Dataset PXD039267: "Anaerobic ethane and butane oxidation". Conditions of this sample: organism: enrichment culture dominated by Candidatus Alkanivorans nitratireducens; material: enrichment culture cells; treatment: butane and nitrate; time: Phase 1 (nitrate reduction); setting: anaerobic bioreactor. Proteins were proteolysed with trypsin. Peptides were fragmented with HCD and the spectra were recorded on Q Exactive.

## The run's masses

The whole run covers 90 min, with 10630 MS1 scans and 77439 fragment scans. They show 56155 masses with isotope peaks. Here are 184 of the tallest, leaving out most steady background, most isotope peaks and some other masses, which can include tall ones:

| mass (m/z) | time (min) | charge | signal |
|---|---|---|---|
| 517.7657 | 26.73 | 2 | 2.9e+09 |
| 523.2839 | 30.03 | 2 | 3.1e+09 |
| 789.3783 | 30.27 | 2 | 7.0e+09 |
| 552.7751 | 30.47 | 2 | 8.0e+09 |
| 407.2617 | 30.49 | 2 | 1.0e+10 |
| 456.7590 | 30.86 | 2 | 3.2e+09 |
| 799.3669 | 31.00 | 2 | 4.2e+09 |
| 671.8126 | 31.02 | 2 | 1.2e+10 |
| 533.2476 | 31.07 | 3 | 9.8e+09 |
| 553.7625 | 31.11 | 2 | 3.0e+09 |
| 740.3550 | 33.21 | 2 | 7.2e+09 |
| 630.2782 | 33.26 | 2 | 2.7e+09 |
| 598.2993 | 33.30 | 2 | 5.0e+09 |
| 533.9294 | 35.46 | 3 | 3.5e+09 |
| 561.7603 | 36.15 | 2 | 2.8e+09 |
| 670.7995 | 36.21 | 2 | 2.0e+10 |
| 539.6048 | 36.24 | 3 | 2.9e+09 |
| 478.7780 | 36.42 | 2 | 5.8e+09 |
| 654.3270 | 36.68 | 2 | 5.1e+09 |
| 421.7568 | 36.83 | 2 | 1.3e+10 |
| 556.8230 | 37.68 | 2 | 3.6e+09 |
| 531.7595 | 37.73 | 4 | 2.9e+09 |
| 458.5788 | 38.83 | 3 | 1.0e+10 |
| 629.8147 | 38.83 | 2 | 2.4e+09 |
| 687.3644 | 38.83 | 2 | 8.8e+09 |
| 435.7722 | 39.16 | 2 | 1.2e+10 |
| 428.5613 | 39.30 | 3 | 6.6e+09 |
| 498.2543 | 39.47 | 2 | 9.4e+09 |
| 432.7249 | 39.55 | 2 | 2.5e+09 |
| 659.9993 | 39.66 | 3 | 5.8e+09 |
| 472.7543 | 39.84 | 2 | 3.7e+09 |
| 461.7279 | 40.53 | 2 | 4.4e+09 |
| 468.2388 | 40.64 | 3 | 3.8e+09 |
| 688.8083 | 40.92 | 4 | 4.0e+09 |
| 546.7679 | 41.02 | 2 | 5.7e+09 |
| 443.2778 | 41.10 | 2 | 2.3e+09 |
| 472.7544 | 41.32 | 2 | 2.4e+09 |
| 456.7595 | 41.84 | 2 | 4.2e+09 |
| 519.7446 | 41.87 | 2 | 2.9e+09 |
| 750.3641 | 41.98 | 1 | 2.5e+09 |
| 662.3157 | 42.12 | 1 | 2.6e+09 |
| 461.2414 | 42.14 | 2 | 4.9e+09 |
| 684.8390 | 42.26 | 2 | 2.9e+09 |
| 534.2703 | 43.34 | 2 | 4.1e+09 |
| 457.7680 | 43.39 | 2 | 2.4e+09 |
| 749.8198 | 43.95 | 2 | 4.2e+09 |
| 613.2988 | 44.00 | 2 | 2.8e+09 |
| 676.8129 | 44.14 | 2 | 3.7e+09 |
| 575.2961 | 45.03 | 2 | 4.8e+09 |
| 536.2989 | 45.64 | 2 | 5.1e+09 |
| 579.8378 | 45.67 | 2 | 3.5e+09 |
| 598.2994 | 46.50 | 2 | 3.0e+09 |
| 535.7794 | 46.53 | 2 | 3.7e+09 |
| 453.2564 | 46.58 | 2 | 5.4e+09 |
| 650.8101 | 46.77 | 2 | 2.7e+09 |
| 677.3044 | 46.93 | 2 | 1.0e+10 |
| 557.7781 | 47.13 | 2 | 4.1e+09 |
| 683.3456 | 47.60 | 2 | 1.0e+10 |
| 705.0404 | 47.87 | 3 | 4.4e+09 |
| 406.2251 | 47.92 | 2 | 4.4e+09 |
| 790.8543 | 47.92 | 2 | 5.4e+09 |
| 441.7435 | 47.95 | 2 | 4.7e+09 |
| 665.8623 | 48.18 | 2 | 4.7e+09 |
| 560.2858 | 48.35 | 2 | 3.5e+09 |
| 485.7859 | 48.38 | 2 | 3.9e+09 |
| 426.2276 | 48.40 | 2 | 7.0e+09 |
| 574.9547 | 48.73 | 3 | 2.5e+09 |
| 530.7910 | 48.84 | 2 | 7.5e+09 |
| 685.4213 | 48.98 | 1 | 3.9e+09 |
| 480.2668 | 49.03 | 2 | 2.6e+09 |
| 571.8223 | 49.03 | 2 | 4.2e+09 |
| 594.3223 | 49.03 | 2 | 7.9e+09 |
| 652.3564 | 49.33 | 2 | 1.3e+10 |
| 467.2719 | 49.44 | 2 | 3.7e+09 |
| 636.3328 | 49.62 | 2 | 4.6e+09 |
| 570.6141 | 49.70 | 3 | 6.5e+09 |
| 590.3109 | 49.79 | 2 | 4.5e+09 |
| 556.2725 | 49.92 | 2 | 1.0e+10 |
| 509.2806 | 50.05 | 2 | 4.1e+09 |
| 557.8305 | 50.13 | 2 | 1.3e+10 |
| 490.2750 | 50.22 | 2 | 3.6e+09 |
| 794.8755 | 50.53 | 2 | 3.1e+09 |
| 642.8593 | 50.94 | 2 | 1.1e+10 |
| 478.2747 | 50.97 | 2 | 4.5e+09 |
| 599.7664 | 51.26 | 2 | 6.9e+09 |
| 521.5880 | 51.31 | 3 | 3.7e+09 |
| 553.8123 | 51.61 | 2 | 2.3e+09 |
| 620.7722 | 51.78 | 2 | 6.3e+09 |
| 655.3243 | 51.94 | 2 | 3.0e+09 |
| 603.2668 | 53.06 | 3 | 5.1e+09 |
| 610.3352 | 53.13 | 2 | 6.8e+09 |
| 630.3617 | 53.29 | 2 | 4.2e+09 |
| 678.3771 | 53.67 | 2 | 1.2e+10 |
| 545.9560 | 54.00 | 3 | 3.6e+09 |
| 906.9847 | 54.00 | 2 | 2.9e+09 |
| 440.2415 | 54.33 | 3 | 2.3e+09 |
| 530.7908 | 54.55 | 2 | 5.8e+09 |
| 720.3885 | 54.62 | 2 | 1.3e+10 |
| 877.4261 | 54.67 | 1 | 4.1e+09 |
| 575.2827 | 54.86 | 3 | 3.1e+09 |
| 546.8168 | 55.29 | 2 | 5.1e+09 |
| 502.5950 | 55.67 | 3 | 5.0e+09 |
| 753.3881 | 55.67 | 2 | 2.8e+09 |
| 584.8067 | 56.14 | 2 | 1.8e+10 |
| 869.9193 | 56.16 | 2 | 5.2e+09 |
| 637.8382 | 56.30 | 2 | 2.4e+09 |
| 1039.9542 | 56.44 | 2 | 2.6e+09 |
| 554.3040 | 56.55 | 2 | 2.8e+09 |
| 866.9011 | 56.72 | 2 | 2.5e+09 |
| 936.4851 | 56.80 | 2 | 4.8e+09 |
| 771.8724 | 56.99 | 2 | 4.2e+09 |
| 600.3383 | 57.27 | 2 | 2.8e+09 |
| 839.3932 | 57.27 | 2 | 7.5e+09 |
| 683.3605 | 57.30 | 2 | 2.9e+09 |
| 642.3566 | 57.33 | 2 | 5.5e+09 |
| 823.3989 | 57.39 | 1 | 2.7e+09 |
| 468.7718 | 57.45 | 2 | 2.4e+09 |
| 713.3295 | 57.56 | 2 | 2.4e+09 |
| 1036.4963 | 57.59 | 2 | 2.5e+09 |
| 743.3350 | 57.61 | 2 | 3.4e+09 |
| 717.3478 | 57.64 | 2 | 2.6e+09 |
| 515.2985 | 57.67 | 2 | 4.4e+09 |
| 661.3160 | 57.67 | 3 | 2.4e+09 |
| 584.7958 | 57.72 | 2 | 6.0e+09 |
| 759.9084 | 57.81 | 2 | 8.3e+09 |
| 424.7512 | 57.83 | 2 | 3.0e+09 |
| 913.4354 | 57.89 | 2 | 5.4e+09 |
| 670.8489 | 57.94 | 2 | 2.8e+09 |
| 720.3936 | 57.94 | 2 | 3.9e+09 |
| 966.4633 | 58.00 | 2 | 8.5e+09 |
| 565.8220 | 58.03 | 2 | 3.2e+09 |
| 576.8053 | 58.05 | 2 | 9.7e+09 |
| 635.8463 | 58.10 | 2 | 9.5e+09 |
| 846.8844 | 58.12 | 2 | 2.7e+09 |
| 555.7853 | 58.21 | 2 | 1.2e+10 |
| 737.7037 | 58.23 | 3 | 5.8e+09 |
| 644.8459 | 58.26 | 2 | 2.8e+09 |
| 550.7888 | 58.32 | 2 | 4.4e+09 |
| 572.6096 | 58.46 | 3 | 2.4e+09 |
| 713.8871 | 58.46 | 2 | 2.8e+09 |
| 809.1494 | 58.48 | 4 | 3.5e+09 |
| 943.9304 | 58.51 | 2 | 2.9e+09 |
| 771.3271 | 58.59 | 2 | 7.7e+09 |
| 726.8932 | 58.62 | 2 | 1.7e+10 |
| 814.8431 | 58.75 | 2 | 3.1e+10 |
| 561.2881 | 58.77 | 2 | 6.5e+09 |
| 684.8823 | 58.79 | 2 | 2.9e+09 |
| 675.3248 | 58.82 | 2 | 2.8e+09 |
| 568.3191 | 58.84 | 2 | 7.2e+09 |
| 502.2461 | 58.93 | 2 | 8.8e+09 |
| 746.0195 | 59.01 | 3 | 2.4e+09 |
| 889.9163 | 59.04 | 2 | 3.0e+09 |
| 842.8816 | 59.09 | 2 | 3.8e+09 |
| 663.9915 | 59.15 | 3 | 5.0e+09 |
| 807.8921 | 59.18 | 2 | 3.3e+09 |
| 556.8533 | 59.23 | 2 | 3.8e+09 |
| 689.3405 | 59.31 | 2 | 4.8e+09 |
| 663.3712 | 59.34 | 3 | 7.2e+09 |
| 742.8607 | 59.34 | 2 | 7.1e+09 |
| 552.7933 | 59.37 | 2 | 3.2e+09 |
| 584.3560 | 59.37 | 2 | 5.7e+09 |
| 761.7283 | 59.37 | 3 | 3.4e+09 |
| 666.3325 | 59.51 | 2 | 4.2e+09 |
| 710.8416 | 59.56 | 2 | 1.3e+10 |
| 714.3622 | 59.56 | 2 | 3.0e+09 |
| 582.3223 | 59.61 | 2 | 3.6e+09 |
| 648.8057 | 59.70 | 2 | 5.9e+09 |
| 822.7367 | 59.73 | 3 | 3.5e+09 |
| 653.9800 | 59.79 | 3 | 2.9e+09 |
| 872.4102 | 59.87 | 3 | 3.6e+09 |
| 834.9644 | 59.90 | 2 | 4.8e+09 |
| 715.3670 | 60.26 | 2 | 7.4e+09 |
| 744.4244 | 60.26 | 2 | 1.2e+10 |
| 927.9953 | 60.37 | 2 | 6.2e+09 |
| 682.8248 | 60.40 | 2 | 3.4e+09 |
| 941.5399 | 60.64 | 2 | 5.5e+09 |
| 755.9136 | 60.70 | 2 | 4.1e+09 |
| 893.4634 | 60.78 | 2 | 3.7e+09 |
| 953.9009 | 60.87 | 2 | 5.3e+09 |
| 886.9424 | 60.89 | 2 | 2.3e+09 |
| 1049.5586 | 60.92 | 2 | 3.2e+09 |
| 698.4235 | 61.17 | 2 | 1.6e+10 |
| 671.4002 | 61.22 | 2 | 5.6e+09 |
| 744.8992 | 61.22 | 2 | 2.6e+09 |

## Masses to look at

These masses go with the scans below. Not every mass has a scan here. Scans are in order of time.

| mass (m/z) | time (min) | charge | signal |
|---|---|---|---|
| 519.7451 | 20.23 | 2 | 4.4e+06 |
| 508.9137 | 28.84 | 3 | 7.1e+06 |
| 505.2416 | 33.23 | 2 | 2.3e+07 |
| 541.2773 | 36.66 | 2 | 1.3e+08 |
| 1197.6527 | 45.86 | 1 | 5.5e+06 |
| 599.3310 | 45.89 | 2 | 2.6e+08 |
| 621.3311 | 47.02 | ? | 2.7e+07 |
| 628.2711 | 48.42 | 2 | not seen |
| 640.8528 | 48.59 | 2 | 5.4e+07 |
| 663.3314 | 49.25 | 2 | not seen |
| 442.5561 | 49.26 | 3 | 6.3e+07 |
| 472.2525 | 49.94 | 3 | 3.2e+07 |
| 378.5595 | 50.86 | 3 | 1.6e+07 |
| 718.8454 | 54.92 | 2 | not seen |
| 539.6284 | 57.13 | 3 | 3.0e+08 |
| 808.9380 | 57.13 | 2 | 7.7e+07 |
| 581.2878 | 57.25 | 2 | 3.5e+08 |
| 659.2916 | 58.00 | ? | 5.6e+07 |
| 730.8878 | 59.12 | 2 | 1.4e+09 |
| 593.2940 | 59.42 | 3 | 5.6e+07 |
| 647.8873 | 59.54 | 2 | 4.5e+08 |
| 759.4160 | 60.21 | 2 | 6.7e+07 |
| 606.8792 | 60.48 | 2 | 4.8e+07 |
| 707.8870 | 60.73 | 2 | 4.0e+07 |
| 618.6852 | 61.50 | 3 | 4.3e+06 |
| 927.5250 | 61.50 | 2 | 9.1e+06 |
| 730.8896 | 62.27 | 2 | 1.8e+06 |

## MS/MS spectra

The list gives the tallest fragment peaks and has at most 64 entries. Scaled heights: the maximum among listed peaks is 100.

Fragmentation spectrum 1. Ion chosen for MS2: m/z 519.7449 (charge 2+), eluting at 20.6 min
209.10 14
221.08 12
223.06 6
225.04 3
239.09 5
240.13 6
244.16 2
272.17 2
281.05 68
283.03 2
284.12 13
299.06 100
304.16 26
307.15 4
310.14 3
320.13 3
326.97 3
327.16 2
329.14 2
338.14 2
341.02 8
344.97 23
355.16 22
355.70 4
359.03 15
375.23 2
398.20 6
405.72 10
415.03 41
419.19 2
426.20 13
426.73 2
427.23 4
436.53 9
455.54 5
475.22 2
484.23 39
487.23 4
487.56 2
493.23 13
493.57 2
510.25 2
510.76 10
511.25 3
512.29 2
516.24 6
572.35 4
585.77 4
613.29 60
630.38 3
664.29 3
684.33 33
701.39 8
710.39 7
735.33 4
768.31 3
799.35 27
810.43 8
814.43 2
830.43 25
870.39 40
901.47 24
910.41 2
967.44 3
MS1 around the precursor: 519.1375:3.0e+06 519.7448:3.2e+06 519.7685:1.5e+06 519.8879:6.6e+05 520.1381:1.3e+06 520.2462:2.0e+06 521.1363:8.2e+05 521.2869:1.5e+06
Sequence: EQAPPDPER, probability 75%
Identified fragments: 304.16 -> y2; 307.15 -> y5²⁺; 329.14 -> b3; 398.20 -> a4; 426.20 -> b4; 516.24 -> y4; 613.29 -> y5; 735.33 -> b7

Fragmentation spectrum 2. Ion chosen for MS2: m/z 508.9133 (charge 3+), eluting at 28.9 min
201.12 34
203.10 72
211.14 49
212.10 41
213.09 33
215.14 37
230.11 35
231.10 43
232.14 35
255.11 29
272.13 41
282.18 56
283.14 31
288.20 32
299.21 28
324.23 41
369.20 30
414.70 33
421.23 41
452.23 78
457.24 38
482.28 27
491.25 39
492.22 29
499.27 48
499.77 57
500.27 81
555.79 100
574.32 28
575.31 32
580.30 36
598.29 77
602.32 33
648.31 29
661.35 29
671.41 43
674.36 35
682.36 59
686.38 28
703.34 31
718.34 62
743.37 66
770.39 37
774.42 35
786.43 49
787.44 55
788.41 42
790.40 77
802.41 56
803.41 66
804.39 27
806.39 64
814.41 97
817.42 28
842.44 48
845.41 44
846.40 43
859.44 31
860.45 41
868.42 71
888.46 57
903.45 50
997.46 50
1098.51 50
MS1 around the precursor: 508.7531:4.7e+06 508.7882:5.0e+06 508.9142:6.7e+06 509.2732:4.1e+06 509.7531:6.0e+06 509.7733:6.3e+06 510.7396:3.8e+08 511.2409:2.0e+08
Sequence: VTEPTEGEAEIHGR, probability 90%
Identified fragments: 201.12 -> b2; 232.14 -> y2; 369.20 -> y3; 482.28 -> y4; 598.29 -> y11²⁺; 682.36 -> y6; 868.42 -> y8; 997.46 -> y9; 1098.51 -> y10

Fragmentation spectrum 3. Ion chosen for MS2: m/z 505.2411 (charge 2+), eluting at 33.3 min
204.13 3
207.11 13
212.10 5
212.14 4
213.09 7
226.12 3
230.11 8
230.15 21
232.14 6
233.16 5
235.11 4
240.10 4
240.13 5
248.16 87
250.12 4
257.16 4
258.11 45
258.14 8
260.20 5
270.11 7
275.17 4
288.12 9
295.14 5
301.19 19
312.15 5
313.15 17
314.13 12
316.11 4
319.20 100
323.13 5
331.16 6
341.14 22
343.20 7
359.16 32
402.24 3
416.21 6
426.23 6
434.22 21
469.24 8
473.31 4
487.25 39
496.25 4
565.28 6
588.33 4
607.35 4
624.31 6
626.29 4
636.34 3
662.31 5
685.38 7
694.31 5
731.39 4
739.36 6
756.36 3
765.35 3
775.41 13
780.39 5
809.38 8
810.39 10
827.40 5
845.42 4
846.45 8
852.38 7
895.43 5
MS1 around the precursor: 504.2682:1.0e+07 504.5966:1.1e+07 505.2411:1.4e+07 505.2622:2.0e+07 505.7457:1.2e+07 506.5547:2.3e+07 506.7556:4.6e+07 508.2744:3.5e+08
Sequence: GVSAEAFDGR isolated at M+1, probability 85%
Identified fragments: 226.12 -> b3-H2O; 232.14 -> y2; 662.31 -> b7; 694.31 -> y6; 765.35 -> y7; 852.38 -> y8

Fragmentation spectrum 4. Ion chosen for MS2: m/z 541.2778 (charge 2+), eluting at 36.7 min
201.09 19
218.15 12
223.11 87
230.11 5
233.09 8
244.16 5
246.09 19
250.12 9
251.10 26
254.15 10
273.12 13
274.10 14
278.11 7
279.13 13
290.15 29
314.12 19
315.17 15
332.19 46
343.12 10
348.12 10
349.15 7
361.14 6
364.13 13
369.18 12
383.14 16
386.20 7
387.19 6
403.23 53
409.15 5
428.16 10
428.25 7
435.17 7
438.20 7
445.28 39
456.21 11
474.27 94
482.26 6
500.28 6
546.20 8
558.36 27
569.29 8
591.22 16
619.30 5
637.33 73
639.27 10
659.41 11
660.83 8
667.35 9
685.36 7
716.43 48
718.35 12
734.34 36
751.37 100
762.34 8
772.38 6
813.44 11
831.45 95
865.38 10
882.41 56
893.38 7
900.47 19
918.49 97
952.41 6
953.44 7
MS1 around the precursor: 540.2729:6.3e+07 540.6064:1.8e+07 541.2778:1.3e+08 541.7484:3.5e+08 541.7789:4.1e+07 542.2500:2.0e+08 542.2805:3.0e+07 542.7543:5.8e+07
Sequence: YSDGTILNAK, probability 50%; YSDGTLLNAK, probability 50%
Identified fragments under the best match: 218.15 -> y2; 223.11 -> a2; 233.09 -> b2-H2O; 251.10 -> b2; 274.10 -> int. DGT; 315.17 -> y3-NH3; 332.19 -> y3; 348.12 -> b3-H2O; 361.14 -> int. SDGT; 387.19 -> int. DGTI; 428.25 -> y4-NH3; 445.28 -> y4; 558.36 -> y5; 659.41 -> y6; 716.43 -> y7; 813.44 -> y8-H2O; 831.45 -> y8; 900.47 -> y9-H2O; 918.49 -> y9

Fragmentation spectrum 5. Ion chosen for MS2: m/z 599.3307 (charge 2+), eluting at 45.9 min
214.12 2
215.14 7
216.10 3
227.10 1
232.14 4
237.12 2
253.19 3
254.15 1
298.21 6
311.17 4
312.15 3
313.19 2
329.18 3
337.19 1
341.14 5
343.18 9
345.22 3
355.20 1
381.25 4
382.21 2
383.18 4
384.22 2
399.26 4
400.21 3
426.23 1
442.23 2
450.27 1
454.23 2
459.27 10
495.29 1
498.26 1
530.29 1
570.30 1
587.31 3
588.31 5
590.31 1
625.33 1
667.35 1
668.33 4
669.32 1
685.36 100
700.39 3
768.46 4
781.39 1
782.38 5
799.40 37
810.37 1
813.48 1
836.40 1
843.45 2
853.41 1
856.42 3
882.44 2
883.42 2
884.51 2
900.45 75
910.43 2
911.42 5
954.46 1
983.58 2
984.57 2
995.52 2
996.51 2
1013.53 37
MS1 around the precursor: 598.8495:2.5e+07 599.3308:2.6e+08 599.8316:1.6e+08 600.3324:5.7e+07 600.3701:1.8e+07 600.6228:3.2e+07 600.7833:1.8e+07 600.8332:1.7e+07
Sequence: ALITNPENIGR, probability 99%
Identified fragments: 215.14 -> int. IT; 216.10 -> int. TN; 227.10 -> int. PE; 232.14 -> y2; 298.21 -> b3; 311.17 -> int. ITN-H2O; 329.18 -> int. ITN; 341.14 -> int. NPE; 343.18 -> y6²⁺; 345.22 -> y3; 381.25 -> b4-H2O; 399.26 -> b4; 400.21 -> y7²⁺; 426.23 -> int. ITNP; 454.23 -> int. PENI; 459.27 -> y4; 495.29 -> b5-H2O; 498.26 -> y9-H2O²⁺; 570.30 -> y5-H2O; 588.31 -> y5; 667.35 -> y6-H2O; 668.33 -> y6-NH3; 685.36 -> y6; 781.39 -> y7-H2O; 782.38 -> y7-NH3; 799.40 -> y7; 836.40 -> b8-NH3; 882.44 -> y8-H2O; 883.42 -> y8-NH3; 900.45 -> y8; 995.52 -> y9-H2O; 996.51 -> y9-NH3; 1013.53 -> y9

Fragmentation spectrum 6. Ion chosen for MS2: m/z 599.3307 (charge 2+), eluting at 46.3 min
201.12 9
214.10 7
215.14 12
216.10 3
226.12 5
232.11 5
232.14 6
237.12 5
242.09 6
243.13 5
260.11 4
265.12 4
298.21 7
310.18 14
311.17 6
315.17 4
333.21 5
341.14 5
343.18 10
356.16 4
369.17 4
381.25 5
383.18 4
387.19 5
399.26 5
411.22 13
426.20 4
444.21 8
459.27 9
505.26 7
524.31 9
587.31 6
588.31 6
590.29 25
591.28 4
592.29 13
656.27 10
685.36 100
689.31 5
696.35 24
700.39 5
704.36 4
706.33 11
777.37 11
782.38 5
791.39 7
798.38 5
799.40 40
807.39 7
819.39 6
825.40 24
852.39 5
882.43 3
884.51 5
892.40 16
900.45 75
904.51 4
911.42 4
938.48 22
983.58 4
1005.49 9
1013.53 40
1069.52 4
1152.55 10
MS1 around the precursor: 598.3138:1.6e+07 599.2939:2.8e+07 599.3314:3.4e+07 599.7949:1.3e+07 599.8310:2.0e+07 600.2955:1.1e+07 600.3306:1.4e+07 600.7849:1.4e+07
Same precursor as scan 5 and at about the same time. Recurring here: that scan's y2, y4, y5, y6, y6²⁺, y7, y8 and y9.
Sequence: ALITNPENIGR, probability 99%
Identified fragments: 215.14 -> int. IT; 216.10 -> int. TN; 232.14 -> y2; 298.21 -> b3; 341.14 -> int. NPE; 343.18 -> y6²⁺; 381.25 -> b4-H2O; 399.26 -> b4; 459.27 -> y4; 588.31 -> y5; 685.36 -> y6; 782.38 -> y7-NH3; 799.40 -> y7; 900.45 -> y8; 1013.53 -> y9

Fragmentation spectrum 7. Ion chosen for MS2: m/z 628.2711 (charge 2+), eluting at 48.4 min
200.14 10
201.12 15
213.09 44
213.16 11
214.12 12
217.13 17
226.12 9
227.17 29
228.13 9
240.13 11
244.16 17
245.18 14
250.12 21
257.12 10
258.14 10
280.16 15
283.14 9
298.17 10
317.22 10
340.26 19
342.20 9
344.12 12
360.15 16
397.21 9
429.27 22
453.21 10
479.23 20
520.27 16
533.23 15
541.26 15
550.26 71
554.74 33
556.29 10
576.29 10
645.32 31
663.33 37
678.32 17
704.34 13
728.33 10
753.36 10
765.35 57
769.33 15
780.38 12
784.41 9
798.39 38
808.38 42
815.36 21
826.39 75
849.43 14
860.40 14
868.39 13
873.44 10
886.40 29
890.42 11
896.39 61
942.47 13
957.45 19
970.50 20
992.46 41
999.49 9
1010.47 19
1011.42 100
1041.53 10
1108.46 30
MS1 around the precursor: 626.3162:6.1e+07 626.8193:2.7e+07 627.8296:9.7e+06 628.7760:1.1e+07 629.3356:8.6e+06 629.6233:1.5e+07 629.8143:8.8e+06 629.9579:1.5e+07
Sequence: FPDMSQPYDR, probability 99%
Identified fragments: 217.13 -> a2; 344.12 -> int. PDM; 360.15 -> b3; 453.21 -> y3; 533.23 -> y4-NH3; 550.26 -> y4; 554.74 -> y9²⁺; 678.32 -> y5; 765.35 -> y6; 896.39 -> y7; 1011.42 -> y8; 1108.46 -> y9

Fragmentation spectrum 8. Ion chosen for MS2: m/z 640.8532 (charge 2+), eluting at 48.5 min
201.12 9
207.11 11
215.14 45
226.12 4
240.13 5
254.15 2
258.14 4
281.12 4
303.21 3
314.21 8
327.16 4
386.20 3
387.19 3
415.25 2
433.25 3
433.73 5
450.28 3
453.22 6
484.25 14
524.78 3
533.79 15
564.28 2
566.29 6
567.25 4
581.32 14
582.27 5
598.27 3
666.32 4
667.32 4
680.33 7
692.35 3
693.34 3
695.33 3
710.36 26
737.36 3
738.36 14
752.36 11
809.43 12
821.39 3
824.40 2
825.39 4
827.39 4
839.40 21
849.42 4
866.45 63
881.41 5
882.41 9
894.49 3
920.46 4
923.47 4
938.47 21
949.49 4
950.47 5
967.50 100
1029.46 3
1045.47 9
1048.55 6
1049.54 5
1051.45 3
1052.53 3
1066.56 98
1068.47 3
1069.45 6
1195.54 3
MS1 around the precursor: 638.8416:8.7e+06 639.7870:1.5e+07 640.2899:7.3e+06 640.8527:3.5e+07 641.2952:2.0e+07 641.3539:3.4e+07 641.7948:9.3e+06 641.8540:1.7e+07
Sequence: GLMPNPKAGTVVP, probability 60%
Identified fragments: 201.12 -> int. TV; 215.14 -> y2; 240.13 -> int. GTV-H2O; 258.14 -> int. GTV; 314.21 -> y3; 415.25 -> y4; 433.73 -> b9²⁺; 484.25 -> b10²⁺; 524.78 -> b11-H2O²⁺; 533.79 -> b11²⁺; 809.43 -> b8; 849.42 -> b9-NH3; 866.45 -> b9; 949.49 -> b10-H2O; 950.47 -> b10-NH3; 967.50 -> b10; 1048.55 -> b11-H2O; 1049.54 -> b11-NH3; 1066.56 -> b11

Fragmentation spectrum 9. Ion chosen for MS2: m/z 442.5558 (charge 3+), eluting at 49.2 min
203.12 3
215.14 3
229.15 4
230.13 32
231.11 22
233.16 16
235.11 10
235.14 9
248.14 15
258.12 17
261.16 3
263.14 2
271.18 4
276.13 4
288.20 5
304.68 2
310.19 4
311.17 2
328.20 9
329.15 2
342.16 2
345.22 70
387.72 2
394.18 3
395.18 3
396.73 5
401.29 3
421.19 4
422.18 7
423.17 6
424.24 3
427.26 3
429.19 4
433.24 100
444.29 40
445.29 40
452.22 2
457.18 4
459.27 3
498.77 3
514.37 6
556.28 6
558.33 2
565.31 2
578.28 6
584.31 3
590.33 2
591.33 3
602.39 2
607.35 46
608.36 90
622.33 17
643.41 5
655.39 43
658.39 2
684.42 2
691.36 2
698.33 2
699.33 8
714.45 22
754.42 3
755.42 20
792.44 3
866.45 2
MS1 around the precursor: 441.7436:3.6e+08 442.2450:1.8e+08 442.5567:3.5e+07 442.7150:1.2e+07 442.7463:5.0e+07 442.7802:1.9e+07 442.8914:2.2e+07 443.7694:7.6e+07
Sequence: DVDGFHPVNIGR, probability 95%
Identified fragments: 328.20 -> y6²⁺; 345.22 -> y3; 396.73 -> y7²⁺; 459.27 -> y4; 498.77 -> y9²⁺; 556.28 -> y10²⁺; 558.33 -> y5; 655.39 -> y6; 792.44 -> y7

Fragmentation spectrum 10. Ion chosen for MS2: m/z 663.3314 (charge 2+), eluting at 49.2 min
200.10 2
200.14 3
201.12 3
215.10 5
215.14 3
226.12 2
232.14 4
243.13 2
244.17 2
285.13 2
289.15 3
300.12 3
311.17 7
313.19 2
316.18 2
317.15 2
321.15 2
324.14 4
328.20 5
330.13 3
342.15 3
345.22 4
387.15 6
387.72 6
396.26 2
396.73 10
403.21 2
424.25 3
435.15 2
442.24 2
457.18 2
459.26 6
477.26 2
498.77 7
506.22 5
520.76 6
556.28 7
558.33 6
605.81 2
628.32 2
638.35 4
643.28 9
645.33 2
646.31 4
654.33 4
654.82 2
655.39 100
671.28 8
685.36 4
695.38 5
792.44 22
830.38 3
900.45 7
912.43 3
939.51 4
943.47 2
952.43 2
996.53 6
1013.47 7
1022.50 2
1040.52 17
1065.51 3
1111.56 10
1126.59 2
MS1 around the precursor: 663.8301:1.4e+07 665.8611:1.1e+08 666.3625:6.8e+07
Same neutral mass as scan 9, in a different charge state and at about the same time. Recurring here: scan 9's y4, y5, y6, y6²⁺, y7, y7²⁺, y9²⁺ and y10²⁺.
Sequence: DVDGFHPVNIGR, probability 99%
Identified fragments: 215.10 -> b2; 232.14 -> y2; 285.13 -> int. FH; 311.17 -> int. PVN; 328.20 -> y6²⁺; 330.13 -> b3; 342.15 -> int. GFH; 345.22 -> y3; 387.15 -> b4; 396.73 -> y7²⁺; 424.25 -> int. PVNI; 442.24 -> y4-NH3; 457.18 -> int. DGFH; 459.26 -> y4; 498.77 -> y9²⁺; 556.28 -> y10²⁺; 558.33 -> y5; 605.81 -> y11²⁺; 638.35 -> y6-NH3; 643.28 -> a6; 654.33 -> parent-H2O²⁺; 654.82 -> parent-NH3²⁺; 655.39 -> y6; 671.28 -> b6; 792.44 -> y7; 939.51 -> y8; 996.53 -> y9; 1111.56 -> y10

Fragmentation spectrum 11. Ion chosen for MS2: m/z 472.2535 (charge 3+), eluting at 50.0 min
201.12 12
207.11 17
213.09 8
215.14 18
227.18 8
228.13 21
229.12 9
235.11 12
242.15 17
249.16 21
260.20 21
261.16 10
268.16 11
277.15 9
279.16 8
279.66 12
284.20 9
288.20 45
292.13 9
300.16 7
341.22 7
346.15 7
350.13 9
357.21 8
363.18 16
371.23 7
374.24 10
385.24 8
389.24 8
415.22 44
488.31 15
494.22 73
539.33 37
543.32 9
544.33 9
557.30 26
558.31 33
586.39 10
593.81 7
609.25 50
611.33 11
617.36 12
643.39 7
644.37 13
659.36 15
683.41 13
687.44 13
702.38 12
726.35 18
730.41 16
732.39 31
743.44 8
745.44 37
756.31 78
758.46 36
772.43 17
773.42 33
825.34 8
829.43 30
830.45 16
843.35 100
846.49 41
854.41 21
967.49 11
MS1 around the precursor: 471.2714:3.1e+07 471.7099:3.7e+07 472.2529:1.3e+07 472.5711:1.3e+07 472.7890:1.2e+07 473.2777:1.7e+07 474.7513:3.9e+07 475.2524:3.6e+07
Sequence: VALYLQDAHDLR isolated at M+1, probability 80%
Identified fragments: 284.20 -> b3; 288.20 -> y2; 611.33 -> y5; 726.35 -> y6; 854.41 -> y7; 967.49 -> y8

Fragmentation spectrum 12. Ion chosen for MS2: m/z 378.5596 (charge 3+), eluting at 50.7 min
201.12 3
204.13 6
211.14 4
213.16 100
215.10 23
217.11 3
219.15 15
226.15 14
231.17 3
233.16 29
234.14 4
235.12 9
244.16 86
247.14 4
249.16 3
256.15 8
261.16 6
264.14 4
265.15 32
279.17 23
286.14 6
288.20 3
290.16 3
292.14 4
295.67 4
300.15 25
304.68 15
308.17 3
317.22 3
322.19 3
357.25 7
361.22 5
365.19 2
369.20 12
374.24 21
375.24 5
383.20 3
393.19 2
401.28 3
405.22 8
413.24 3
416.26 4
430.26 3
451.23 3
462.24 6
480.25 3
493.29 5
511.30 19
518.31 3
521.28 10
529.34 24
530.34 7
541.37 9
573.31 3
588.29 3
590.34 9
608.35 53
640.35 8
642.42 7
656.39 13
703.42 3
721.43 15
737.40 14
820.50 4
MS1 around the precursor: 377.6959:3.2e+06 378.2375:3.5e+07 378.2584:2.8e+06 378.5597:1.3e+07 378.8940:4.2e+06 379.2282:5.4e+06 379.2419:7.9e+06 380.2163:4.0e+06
Sequence: DVVVLPHGLGK, probability 99%
Identified fragments: 204.13 -> y2; 215.10 -> b2; 256.15 -> y5²⁺; 292.14 -> int. PHG; 304.68 -> y6²⁺; 308.17 -> int. HGL; 317.22 -> y3; 361.22 -> y7²⁺; 365.19 -> int. HGLG; 374.24 -> y4; 405.22 -> int. LPHG; 413.24 -> b4; 462.24 -> int. PHGLG; 511.30 -> y5; 608.35 -> y6; 721.43 -> y7; 820.50 -> y8

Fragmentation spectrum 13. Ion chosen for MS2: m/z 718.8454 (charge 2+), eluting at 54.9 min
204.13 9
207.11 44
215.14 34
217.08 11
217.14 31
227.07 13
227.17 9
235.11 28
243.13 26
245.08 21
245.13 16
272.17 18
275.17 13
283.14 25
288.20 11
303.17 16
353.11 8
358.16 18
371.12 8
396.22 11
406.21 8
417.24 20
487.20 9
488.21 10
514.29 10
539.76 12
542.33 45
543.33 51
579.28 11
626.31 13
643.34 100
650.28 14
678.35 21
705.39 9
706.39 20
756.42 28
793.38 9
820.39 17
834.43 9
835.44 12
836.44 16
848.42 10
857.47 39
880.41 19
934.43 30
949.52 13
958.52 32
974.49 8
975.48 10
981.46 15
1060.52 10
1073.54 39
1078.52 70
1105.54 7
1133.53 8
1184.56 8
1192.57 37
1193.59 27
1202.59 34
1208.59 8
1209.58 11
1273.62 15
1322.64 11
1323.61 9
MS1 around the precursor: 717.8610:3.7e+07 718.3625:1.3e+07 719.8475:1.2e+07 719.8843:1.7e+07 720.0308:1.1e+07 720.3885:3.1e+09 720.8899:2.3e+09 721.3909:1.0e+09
Sequence: IMNPTSDVFEQR, probability 99%
Identified fragments: 217.14 -> a2; 245.13 -> b2; 303.17 -> y2; 539.76 -> y9²⁺; 579.28 -> y4; 678.35 -> y5; 793.38 -> y6; 880.41 -> y7; 981.46 -> y8; 1060.52 -> y9-H2O; 1078.52 -> y9; 1192.57 -> y10; 1323.61 -> y11

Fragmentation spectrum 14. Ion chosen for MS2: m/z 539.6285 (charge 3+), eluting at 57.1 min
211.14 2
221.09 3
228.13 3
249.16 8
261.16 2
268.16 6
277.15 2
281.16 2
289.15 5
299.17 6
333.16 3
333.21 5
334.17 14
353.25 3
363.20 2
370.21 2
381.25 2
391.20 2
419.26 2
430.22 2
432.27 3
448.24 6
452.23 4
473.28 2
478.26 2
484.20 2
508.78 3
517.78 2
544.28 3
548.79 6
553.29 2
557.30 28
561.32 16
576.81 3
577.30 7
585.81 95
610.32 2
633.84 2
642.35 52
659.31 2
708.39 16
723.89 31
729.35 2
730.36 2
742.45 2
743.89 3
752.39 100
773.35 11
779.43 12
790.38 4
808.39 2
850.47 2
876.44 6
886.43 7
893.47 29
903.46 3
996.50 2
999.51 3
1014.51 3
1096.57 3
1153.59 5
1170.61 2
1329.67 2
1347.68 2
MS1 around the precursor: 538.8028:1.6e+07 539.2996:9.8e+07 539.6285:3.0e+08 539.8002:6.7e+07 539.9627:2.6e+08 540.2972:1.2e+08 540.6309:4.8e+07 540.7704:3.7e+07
Sequence: IGYLGPLINDETRR, probability 99%
Identified fragments: 211.14 -> int. PL; 221.09 -> int. GY; 228.13 -> int. IN; 249.16 -> int. YL-CO; 268.16 -> int. LGP; 277.15 -> int. YL; 281.16 -> y4²⁺; 334.17 -> b3; 381.25 -> int. LGPL; 391.20 -> int. GYLG; 432.27 -> y3; 452.23 -> y7²⁺; 508.78 -> y8²⁺; 544.28 -> y4-NH3; 548.79 -> y9-NH3²⁺; 553.29 -> int. PLIND; 557.30 -> y9²⁺; 576.81 -> y10-H2O²⁺; 577.30 -> y10-NH3²⁺; 585.81 -> y10²⁺; 633.84 -> y11-NH3²⁺; 642.35 -> y11²⁺; 659.31 -> y5-NH3; 723.89 -> y12²⁺; 743.89 -> y13-NH3²⁺; 752.39 -> y13²⁺; 773.35 -> y6-NH3; 790.38 -> y6; 886.43 -> y7-NH3; 903.46 -> y7; 999.51 -> y8-NH3; 1096.57 -> y9-NH3; 1153.59 -> y10-NH3; 1170.61 -> y10

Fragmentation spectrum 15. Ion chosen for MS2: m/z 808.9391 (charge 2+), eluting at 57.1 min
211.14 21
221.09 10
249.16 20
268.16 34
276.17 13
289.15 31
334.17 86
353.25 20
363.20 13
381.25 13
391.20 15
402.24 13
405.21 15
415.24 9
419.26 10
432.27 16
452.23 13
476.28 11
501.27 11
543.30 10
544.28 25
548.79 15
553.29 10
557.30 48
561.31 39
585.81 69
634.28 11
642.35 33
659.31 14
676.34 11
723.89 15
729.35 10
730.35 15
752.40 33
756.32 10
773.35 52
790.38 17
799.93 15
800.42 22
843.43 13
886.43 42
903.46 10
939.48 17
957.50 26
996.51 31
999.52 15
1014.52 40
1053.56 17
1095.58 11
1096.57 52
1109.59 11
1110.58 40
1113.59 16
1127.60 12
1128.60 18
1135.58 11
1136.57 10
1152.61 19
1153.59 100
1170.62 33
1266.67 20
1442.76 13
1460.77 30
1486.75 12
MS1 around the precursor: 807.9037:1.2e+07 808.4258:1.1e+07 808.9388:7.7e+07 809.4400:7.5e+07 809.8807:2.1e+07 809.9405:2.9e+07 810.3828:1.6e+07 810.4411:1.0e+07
The same neutral mass as scan 14, at another charge and at about the same time. Recurring here: scan 14's y7, y7²⁺, y9²⁺, y10, y10²⁺, y11²⁺, y12²⁺ and y13²⁺.
Sequence: IGYLGPLINDETRR, probability 99%
Identified fragments: 211.14 -> int. PL; 221.09 -> int. GY; 268.16 -> int. LGP; 334.17 -> b3; 381.25 -> int. LGPL; 391.20 -> int. GYLG; 415.24 -> y3-NH3; 432.27 -> y3; 452.23 -> y7²⁺; 543.30 -> y4-H2O; 544.28 -> y4-NH3; 548.79 -> y9-NH3²⁺; 553.29 -> int. PLIND; 557.30 -> y9²⁺; 561.31 -> y4; 585.81 -> y10²⁺; 642.35 -> y11²⁺; 659.31 -> y5-NH3; 676.34 -> y5; 723.89 -> y12²⁺; 752.40 -> y13²⁺; 773.35 -> y6-NH3; 790.38 -> y6; 799.93 -> parent-H2O²⁺; 800.42 -> parent-NH3²⁺; 886.43 -> y7-NH3; 903.46 -> y7; 999.52 -> y8-NH3; 1095.58 -> y9-H2O; 1096.57 -> y9-NH3; 1113.59 -> y9; 1152.61 -> y10-H2O; 1153.59 -> y10-NH3; 1170.62 -> y10; 1266.67 -> y11-NH3; 1442.76 -> b13; 1486.75 -> y13-NH3

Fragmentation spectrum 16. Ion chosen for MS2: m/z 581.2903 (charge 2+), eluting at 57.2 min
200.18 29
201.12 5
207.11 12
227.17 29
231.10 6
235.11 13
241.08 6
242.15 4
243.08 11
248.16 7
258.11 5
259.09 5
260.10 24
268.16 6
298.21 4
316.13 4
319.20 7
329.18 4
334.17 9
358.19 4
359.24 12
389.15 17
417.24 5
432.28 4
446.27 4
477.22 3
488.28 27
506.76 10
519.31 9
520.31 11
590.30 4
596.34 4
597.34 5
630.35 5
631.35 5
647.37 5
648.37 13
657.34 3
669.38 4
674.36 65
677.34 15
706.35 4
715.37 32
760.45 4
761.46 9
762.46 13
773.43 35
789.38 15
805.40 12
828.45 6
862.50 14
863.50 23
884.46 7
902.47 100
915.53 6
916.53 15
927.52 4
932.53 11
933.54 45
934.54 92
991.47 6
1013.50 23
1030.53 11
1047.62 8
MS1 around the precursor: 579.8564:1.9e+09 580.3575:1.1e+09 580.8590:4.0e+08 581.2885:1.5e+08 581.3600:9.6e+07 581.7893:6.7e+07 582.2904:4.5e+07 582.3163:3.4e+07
Sequence: MQEVWEAIR, probability 99%
Identified fragments: 243.08 -> b2-NH3; 260.10 -> b2; 359.24 -> y3; 389.15 -> b3; 488.28 -> y4; 506.76 -> y8-H2O²⁺; 657.34 -> y5-NH3; 674.36 -> y5; 773.43 -> y6; 884.46 -> y7-H2O; 902.47 -> y7; 1013.50 -> y8-NH3; 1030.53 -> y8

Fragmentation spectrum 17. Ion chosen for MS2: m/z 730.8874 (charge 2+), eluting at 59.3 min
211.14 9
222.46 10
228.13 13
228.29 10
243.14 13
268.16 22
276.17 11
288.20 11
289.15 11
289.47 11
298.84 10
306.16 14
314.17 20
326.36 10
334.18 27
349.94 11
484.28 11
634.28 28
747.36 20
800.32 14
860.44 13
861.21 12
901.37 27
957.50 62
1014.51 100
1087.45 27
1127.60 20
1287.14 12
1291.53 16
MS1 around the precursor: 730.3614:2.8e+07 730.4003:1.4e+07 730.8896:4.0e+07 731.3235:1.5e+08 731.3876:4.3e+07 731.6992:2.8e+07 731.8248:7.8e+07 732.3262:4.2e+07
Compared with scan 15, the neutral mass is about 156.10 Da lighter. Shared peaks include scan 15's b3. Shifted by that mass: that scan's y3 to 276.17 (y2 here), y6 to 634.28 (y5 here), y7 to 747.36 (y6 here), y9 to 957.50 (y8 here), y10 to 1014.51 (y9 here).
Sequence: IGYLGPLINDETR, probability 99%
Identified fragments: 211.14 -> int. PL; 228.13 -> int. IN; 268.16 -> int. LGP; 276.17 -> y2; 334.18 -> b3; 634.28 -> y5; 747.36 -> y6; 860.44 -> y7; 957.50 -> y8; 1014.51 -> y9; 1127.60 -> y10

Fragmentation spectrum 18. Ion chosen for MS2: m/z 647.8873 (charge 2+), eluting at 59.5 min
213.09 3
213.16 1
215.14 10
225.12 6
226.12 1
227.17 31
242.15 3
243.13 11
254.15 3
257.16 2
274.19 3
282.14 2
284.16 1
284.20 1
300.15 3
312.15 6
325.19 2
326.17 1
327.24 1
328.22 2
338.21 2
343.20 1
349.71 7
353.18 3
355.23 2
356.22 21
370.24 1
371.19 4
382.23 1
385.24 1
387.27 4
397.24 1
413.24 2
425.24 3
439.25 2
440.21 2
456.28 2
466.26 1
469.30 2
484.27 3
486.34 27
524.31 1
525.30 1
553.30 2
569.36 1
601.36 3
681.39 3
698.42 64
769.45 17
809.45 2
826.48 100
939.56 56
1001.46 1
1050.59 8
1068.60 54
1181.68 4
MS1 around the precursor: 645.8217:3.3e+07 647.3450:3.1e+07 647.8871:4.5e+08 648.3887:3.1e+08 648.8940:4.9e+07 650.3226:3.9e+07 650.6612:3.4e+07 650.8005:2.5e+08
Sequence: LLELGAPDVIVR, probability 99%
Identified fragments: 213.09 -> int. PD; 213.16 -> int. VI; 215.14 -> int. LE-CO; 225.12 -> int. LE-H2O; 226.12 -> int. GAP; 227.17 -> b2; 242.15 -> int. LGA; 243.13 -> int. LE; 257.16 -> y2-NH3; 274.19 -> y2; 282.14 -> int. ELG-H2O; 300.15 -> int. ELG; 312.15 -> int. PDV; 328.22 -> a3; 338.21 -> b3-H2O; 349.71 -> y6²⁺; 356.22 -> b3; 370.24 -> y3-NH3; 371.19 -> int. ELGA; 387.27 -> y3; 413.24 -> int. LELG; 425.24 -> int. PDVI; 469.30 -> b4; 486.34 -> y4; 524.31 -> int. PDVIV; 601.36 -> y5; 681.39 -> y6-NH3; 698.42 -> y6; 769.45 -> y7; 826.48 -> y8; 939.56 -> y9; 1050.59 -> y10-H2O; 1068.60 -> y10; 1181.68 -> y11

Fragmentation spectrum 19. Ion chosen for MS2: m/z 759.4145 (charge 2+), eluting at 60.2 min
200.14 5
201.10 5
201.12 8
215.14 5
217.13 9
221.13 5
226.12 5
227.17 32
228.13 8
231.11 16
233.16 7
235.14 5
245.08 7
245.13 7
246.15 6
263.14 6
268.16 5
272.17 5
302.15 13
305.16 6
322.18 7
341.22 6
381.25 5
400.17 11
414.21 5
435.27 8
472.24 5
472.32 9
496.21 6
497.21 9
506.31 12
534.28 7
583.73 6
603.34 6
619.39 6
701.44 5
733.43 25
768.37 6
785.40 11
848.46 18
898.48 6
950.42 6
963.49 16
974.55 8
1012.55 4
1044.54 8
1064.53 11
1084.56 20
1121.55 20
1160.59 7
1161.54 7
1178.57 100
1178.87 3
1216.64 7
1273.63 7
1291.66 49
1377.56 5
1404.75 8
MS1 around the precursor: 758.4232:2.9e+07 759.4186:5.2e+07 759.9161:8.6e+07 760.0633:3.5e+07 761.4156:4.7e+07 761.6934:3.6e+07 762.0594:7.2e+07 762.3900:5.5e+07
Sequence: unknown

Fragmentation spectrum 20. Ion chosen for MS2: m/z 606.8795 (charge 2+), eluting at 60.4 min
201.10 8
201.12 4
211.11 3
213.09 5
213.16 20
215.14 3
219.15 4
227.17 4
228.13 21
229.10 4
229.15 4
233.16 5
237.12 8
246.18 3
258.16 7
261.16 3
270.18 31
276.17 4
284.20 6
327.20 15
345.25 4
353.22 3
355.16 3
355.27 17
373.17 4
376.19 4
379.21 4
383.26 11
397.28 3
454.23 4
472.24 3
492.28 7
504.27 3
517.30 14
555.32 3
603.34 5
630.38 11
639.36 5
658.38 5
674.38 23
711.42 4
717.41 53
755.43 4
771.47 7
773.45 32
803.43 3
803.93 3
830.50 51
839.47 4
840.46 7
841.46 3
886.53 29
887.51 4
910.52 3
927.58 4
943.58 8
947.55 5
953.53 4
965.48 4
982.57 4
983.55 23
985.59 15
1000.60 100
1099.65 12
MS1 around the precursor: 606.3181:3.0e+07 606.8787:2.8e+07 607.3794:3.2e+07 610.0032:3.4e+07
Sequence: LVGLISIGDVVK, probability 99%
Identified fragments: 201.12 -> int. IS; 213.16 -> b2; 227.17 -> int. LI; 229.15 -> y2-NH3; 246.18 -> y2; 270.18 -> b3; 284.20 -> int. GLI; 345.25 -> y3; 355.27 -> a4; 373.17 -> int. SIGD; 383.26 -> b4; 517.30 -> y5; 630.38 -> y6; 717.41 -> y7; 830.50 -> y8; 943.58 -> y9; 1000.60 -> y10

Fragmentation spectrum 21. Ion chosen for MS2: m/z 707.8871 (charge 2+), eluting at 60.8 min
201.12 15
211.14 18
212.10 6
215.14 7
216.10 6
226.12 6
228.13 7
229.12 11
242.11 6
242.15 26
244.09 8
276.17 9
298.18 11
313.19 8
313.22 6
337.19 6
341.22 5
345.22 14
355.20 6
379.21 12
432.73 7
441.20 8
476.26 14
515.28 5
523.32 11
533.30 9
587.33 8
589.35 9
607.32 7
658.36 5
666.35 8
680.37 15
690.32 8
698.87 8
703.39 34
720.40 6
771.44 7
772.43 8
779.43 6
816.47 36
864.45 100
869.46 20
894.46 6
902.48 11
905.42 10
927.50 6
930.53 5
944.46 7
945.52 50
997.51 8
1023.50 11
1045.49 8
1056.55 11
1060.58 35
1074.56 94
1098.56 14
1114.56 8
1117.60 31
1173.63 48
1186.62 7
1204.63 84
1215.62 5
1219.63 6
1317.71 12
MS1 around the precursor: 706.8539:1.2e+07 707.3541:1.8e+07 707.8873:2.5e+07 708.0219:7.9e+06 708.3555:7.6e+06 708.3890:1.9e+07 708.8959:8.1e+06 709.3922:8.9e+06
Sequence: PLSGPVPTFGVSTR, probability 99%
Identified fragments: 211.14 -> b2; 242.11 -> int. SGP; 276.17 -> y2; 298.18 -> b3; 337.19 -> b4-H2O; 355.20 -> b4; 432.73 -> y8²⁺; 533.30 -> b6-H2O; 666.35 -> y6; 864.45 -> y8; 945.52 -> y9-H2O; 1060.58 -> y10; 1117.60 -> y11; 1186.62 -> y12-H2O; 1204.63 -> y12; 1317.71 -> y13

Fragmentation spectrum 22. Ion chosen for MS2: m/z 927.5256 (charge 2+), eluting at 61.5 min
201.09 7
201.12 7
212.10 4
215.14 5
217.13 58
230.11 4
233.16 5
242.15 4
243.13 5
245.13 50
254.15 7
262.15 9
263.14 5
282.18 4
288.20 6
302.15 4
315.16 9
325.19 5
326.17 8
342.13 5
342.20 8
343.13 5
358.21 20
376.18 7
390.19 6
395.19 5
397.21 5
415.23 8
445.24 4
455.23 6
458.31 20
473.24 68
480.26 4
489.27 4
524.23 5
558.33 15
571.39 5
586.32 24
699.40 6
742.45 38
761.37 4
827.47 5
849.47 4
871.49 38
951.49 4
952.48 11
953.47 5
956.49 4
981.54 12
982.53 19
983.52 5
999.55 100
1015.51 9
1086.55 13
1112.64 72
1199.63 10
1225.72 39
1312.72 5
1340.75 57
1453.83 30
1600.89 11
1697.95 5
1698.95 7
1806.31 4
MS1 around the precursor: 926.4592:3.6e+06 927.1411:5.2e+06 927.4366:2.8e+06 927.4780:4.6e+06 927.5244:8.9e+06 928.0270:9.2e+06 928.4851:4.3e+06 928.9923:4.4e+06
Sequence: GVPFLDLIQEGNIGLIR, probability 99%
Identified fragments: 217.13 -> int. PF-CO; 242.15 -> int. IQ; 245.13 -> int. PF; 254.15 -> b3; 288.20 -> y2; 342.20 -> int. LDL; 358.21 -> int. PFL; 376.18 -> int. FLD; 458.31 -> y4; 473.24 -> int. PFLD; 489.27 -> int. FLDL; 571.39 -> y5; 586.32 -> int. PFLDL; 699.40 -> int. PFLDLI; 742.45 -> y7; 849.47 -> y15²⁺; 871.49 -> y8; 981.54 -> y9-H2O; 982.53 -> y9-NH3; 999.55 -> y9; 1112.64 -> y10; 1225.72 -> y11; 1340.75 -> y12; 1453.83 -> y13; 1600.89 -> y14; 1697.95 -> y15; 1698.95 -> y15 iso1

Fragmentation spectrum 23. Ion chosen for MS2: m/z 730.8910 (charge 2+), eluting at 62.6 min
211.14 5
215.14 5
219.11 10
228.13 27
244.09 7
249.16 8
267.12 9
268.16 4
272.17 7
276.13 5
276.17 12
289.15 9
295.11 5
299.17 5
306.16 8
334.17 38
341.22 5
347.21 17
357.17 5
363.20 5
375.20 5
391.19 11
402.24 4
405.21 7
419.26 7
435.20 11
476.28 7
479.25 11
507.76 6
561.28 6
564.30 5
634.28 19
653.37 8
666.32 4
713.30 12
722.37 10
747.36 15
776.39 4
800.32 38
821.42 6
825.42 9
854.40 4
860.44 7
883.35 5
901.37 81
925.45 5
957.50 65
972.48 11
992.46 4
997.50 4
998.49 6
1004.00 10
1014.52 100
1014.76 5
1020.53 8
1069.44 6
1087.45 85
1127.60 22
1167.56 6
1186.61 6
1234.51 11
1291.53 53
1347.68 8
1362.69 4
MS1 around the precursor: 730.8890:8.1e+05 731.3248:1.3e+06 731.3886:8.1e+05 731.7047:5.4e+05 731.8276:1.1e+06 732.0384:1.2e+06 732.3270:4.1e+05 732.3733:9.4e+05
Same precursor as scan 17, but 3 min later. Shared peaks include that scan's b3, y2, y5, y6, y7, y8, y9 and y10.
Sequence: IGYLGPLINDETR, probability 99%
Identified fragments: 268.16 -> int. LGP; 276.17 -> y2; 334.17 -> b3; 341.22 -> int. LIN; 405.21 -> y3; 479.25 -> y8²⁺; 507.76 -> y9²⁺; 564.30 -> y10²⁺; 634.28 -> y5; 747.36 -> y6; 860.44 -> y7; 957.50 -> y8; 997.50 -> y9-NH3; 1014.52 -> y9; 1127.60 -> y10; 1347.68 -> y12

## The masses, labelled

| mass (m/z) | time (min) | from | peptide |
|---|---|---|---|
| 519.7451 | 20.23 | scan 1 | EQAPPDPER (uncertain) |
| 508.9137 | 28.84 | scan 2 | VTEPTEGEAEIHGR |
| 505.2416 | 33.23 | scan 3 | GVSAEAFDGR isolated at M+1 |
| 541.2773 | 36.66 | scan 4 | YSDGTILNAK (I or L uncertain) |
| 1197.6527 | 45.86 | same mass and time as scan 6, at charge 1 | ALITNPENIGR |
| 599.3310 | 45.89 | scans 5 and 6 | ALITNPENIGR |
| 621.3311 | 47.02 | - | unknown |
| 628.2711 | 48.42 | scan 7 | FPDMSQPYDR |
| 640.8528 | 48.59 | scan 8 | GLMPNPKAGTVVP (uncertain) |
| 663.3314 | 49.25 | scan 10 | DVDGFHPVNIGR |
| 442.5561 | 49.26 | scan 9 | DVDGFHPVNIGR |
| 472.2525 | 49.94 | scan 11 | VALYLQDAHDLR isolated at M+1 (uncertain) |
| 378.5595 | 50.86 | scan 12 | DVVVLPHGLGK |
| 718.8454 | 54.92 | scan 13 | IMNPTSDVFEQR |
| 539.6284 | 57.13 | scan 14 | IGYLGPLINDETRR |
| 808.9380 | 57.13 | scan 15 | IGYLGPLINDETRR |
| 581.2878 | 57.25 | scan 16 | MQEVWEAIR |
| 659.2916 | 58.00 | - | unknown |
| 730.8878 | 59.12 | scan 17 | IGYLGPLINDETR |
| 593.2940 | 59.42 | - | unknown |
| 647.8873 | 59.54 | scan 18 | LLELGAPDVIVR |
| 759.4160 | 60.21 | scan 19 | unknown |
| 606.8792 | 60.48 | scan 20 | LVGLISIGDVVK |
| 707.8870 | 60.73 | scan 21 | PLSGPVPTFGVSTR |
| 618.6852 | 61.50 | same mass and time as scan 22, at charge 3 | GVPFLDLIQEGNIGLIR |
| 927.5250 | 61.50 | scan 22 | GVPFLDLIQEGNIGLIR |
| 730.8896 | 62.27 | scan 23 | IGYLGPLINDETR |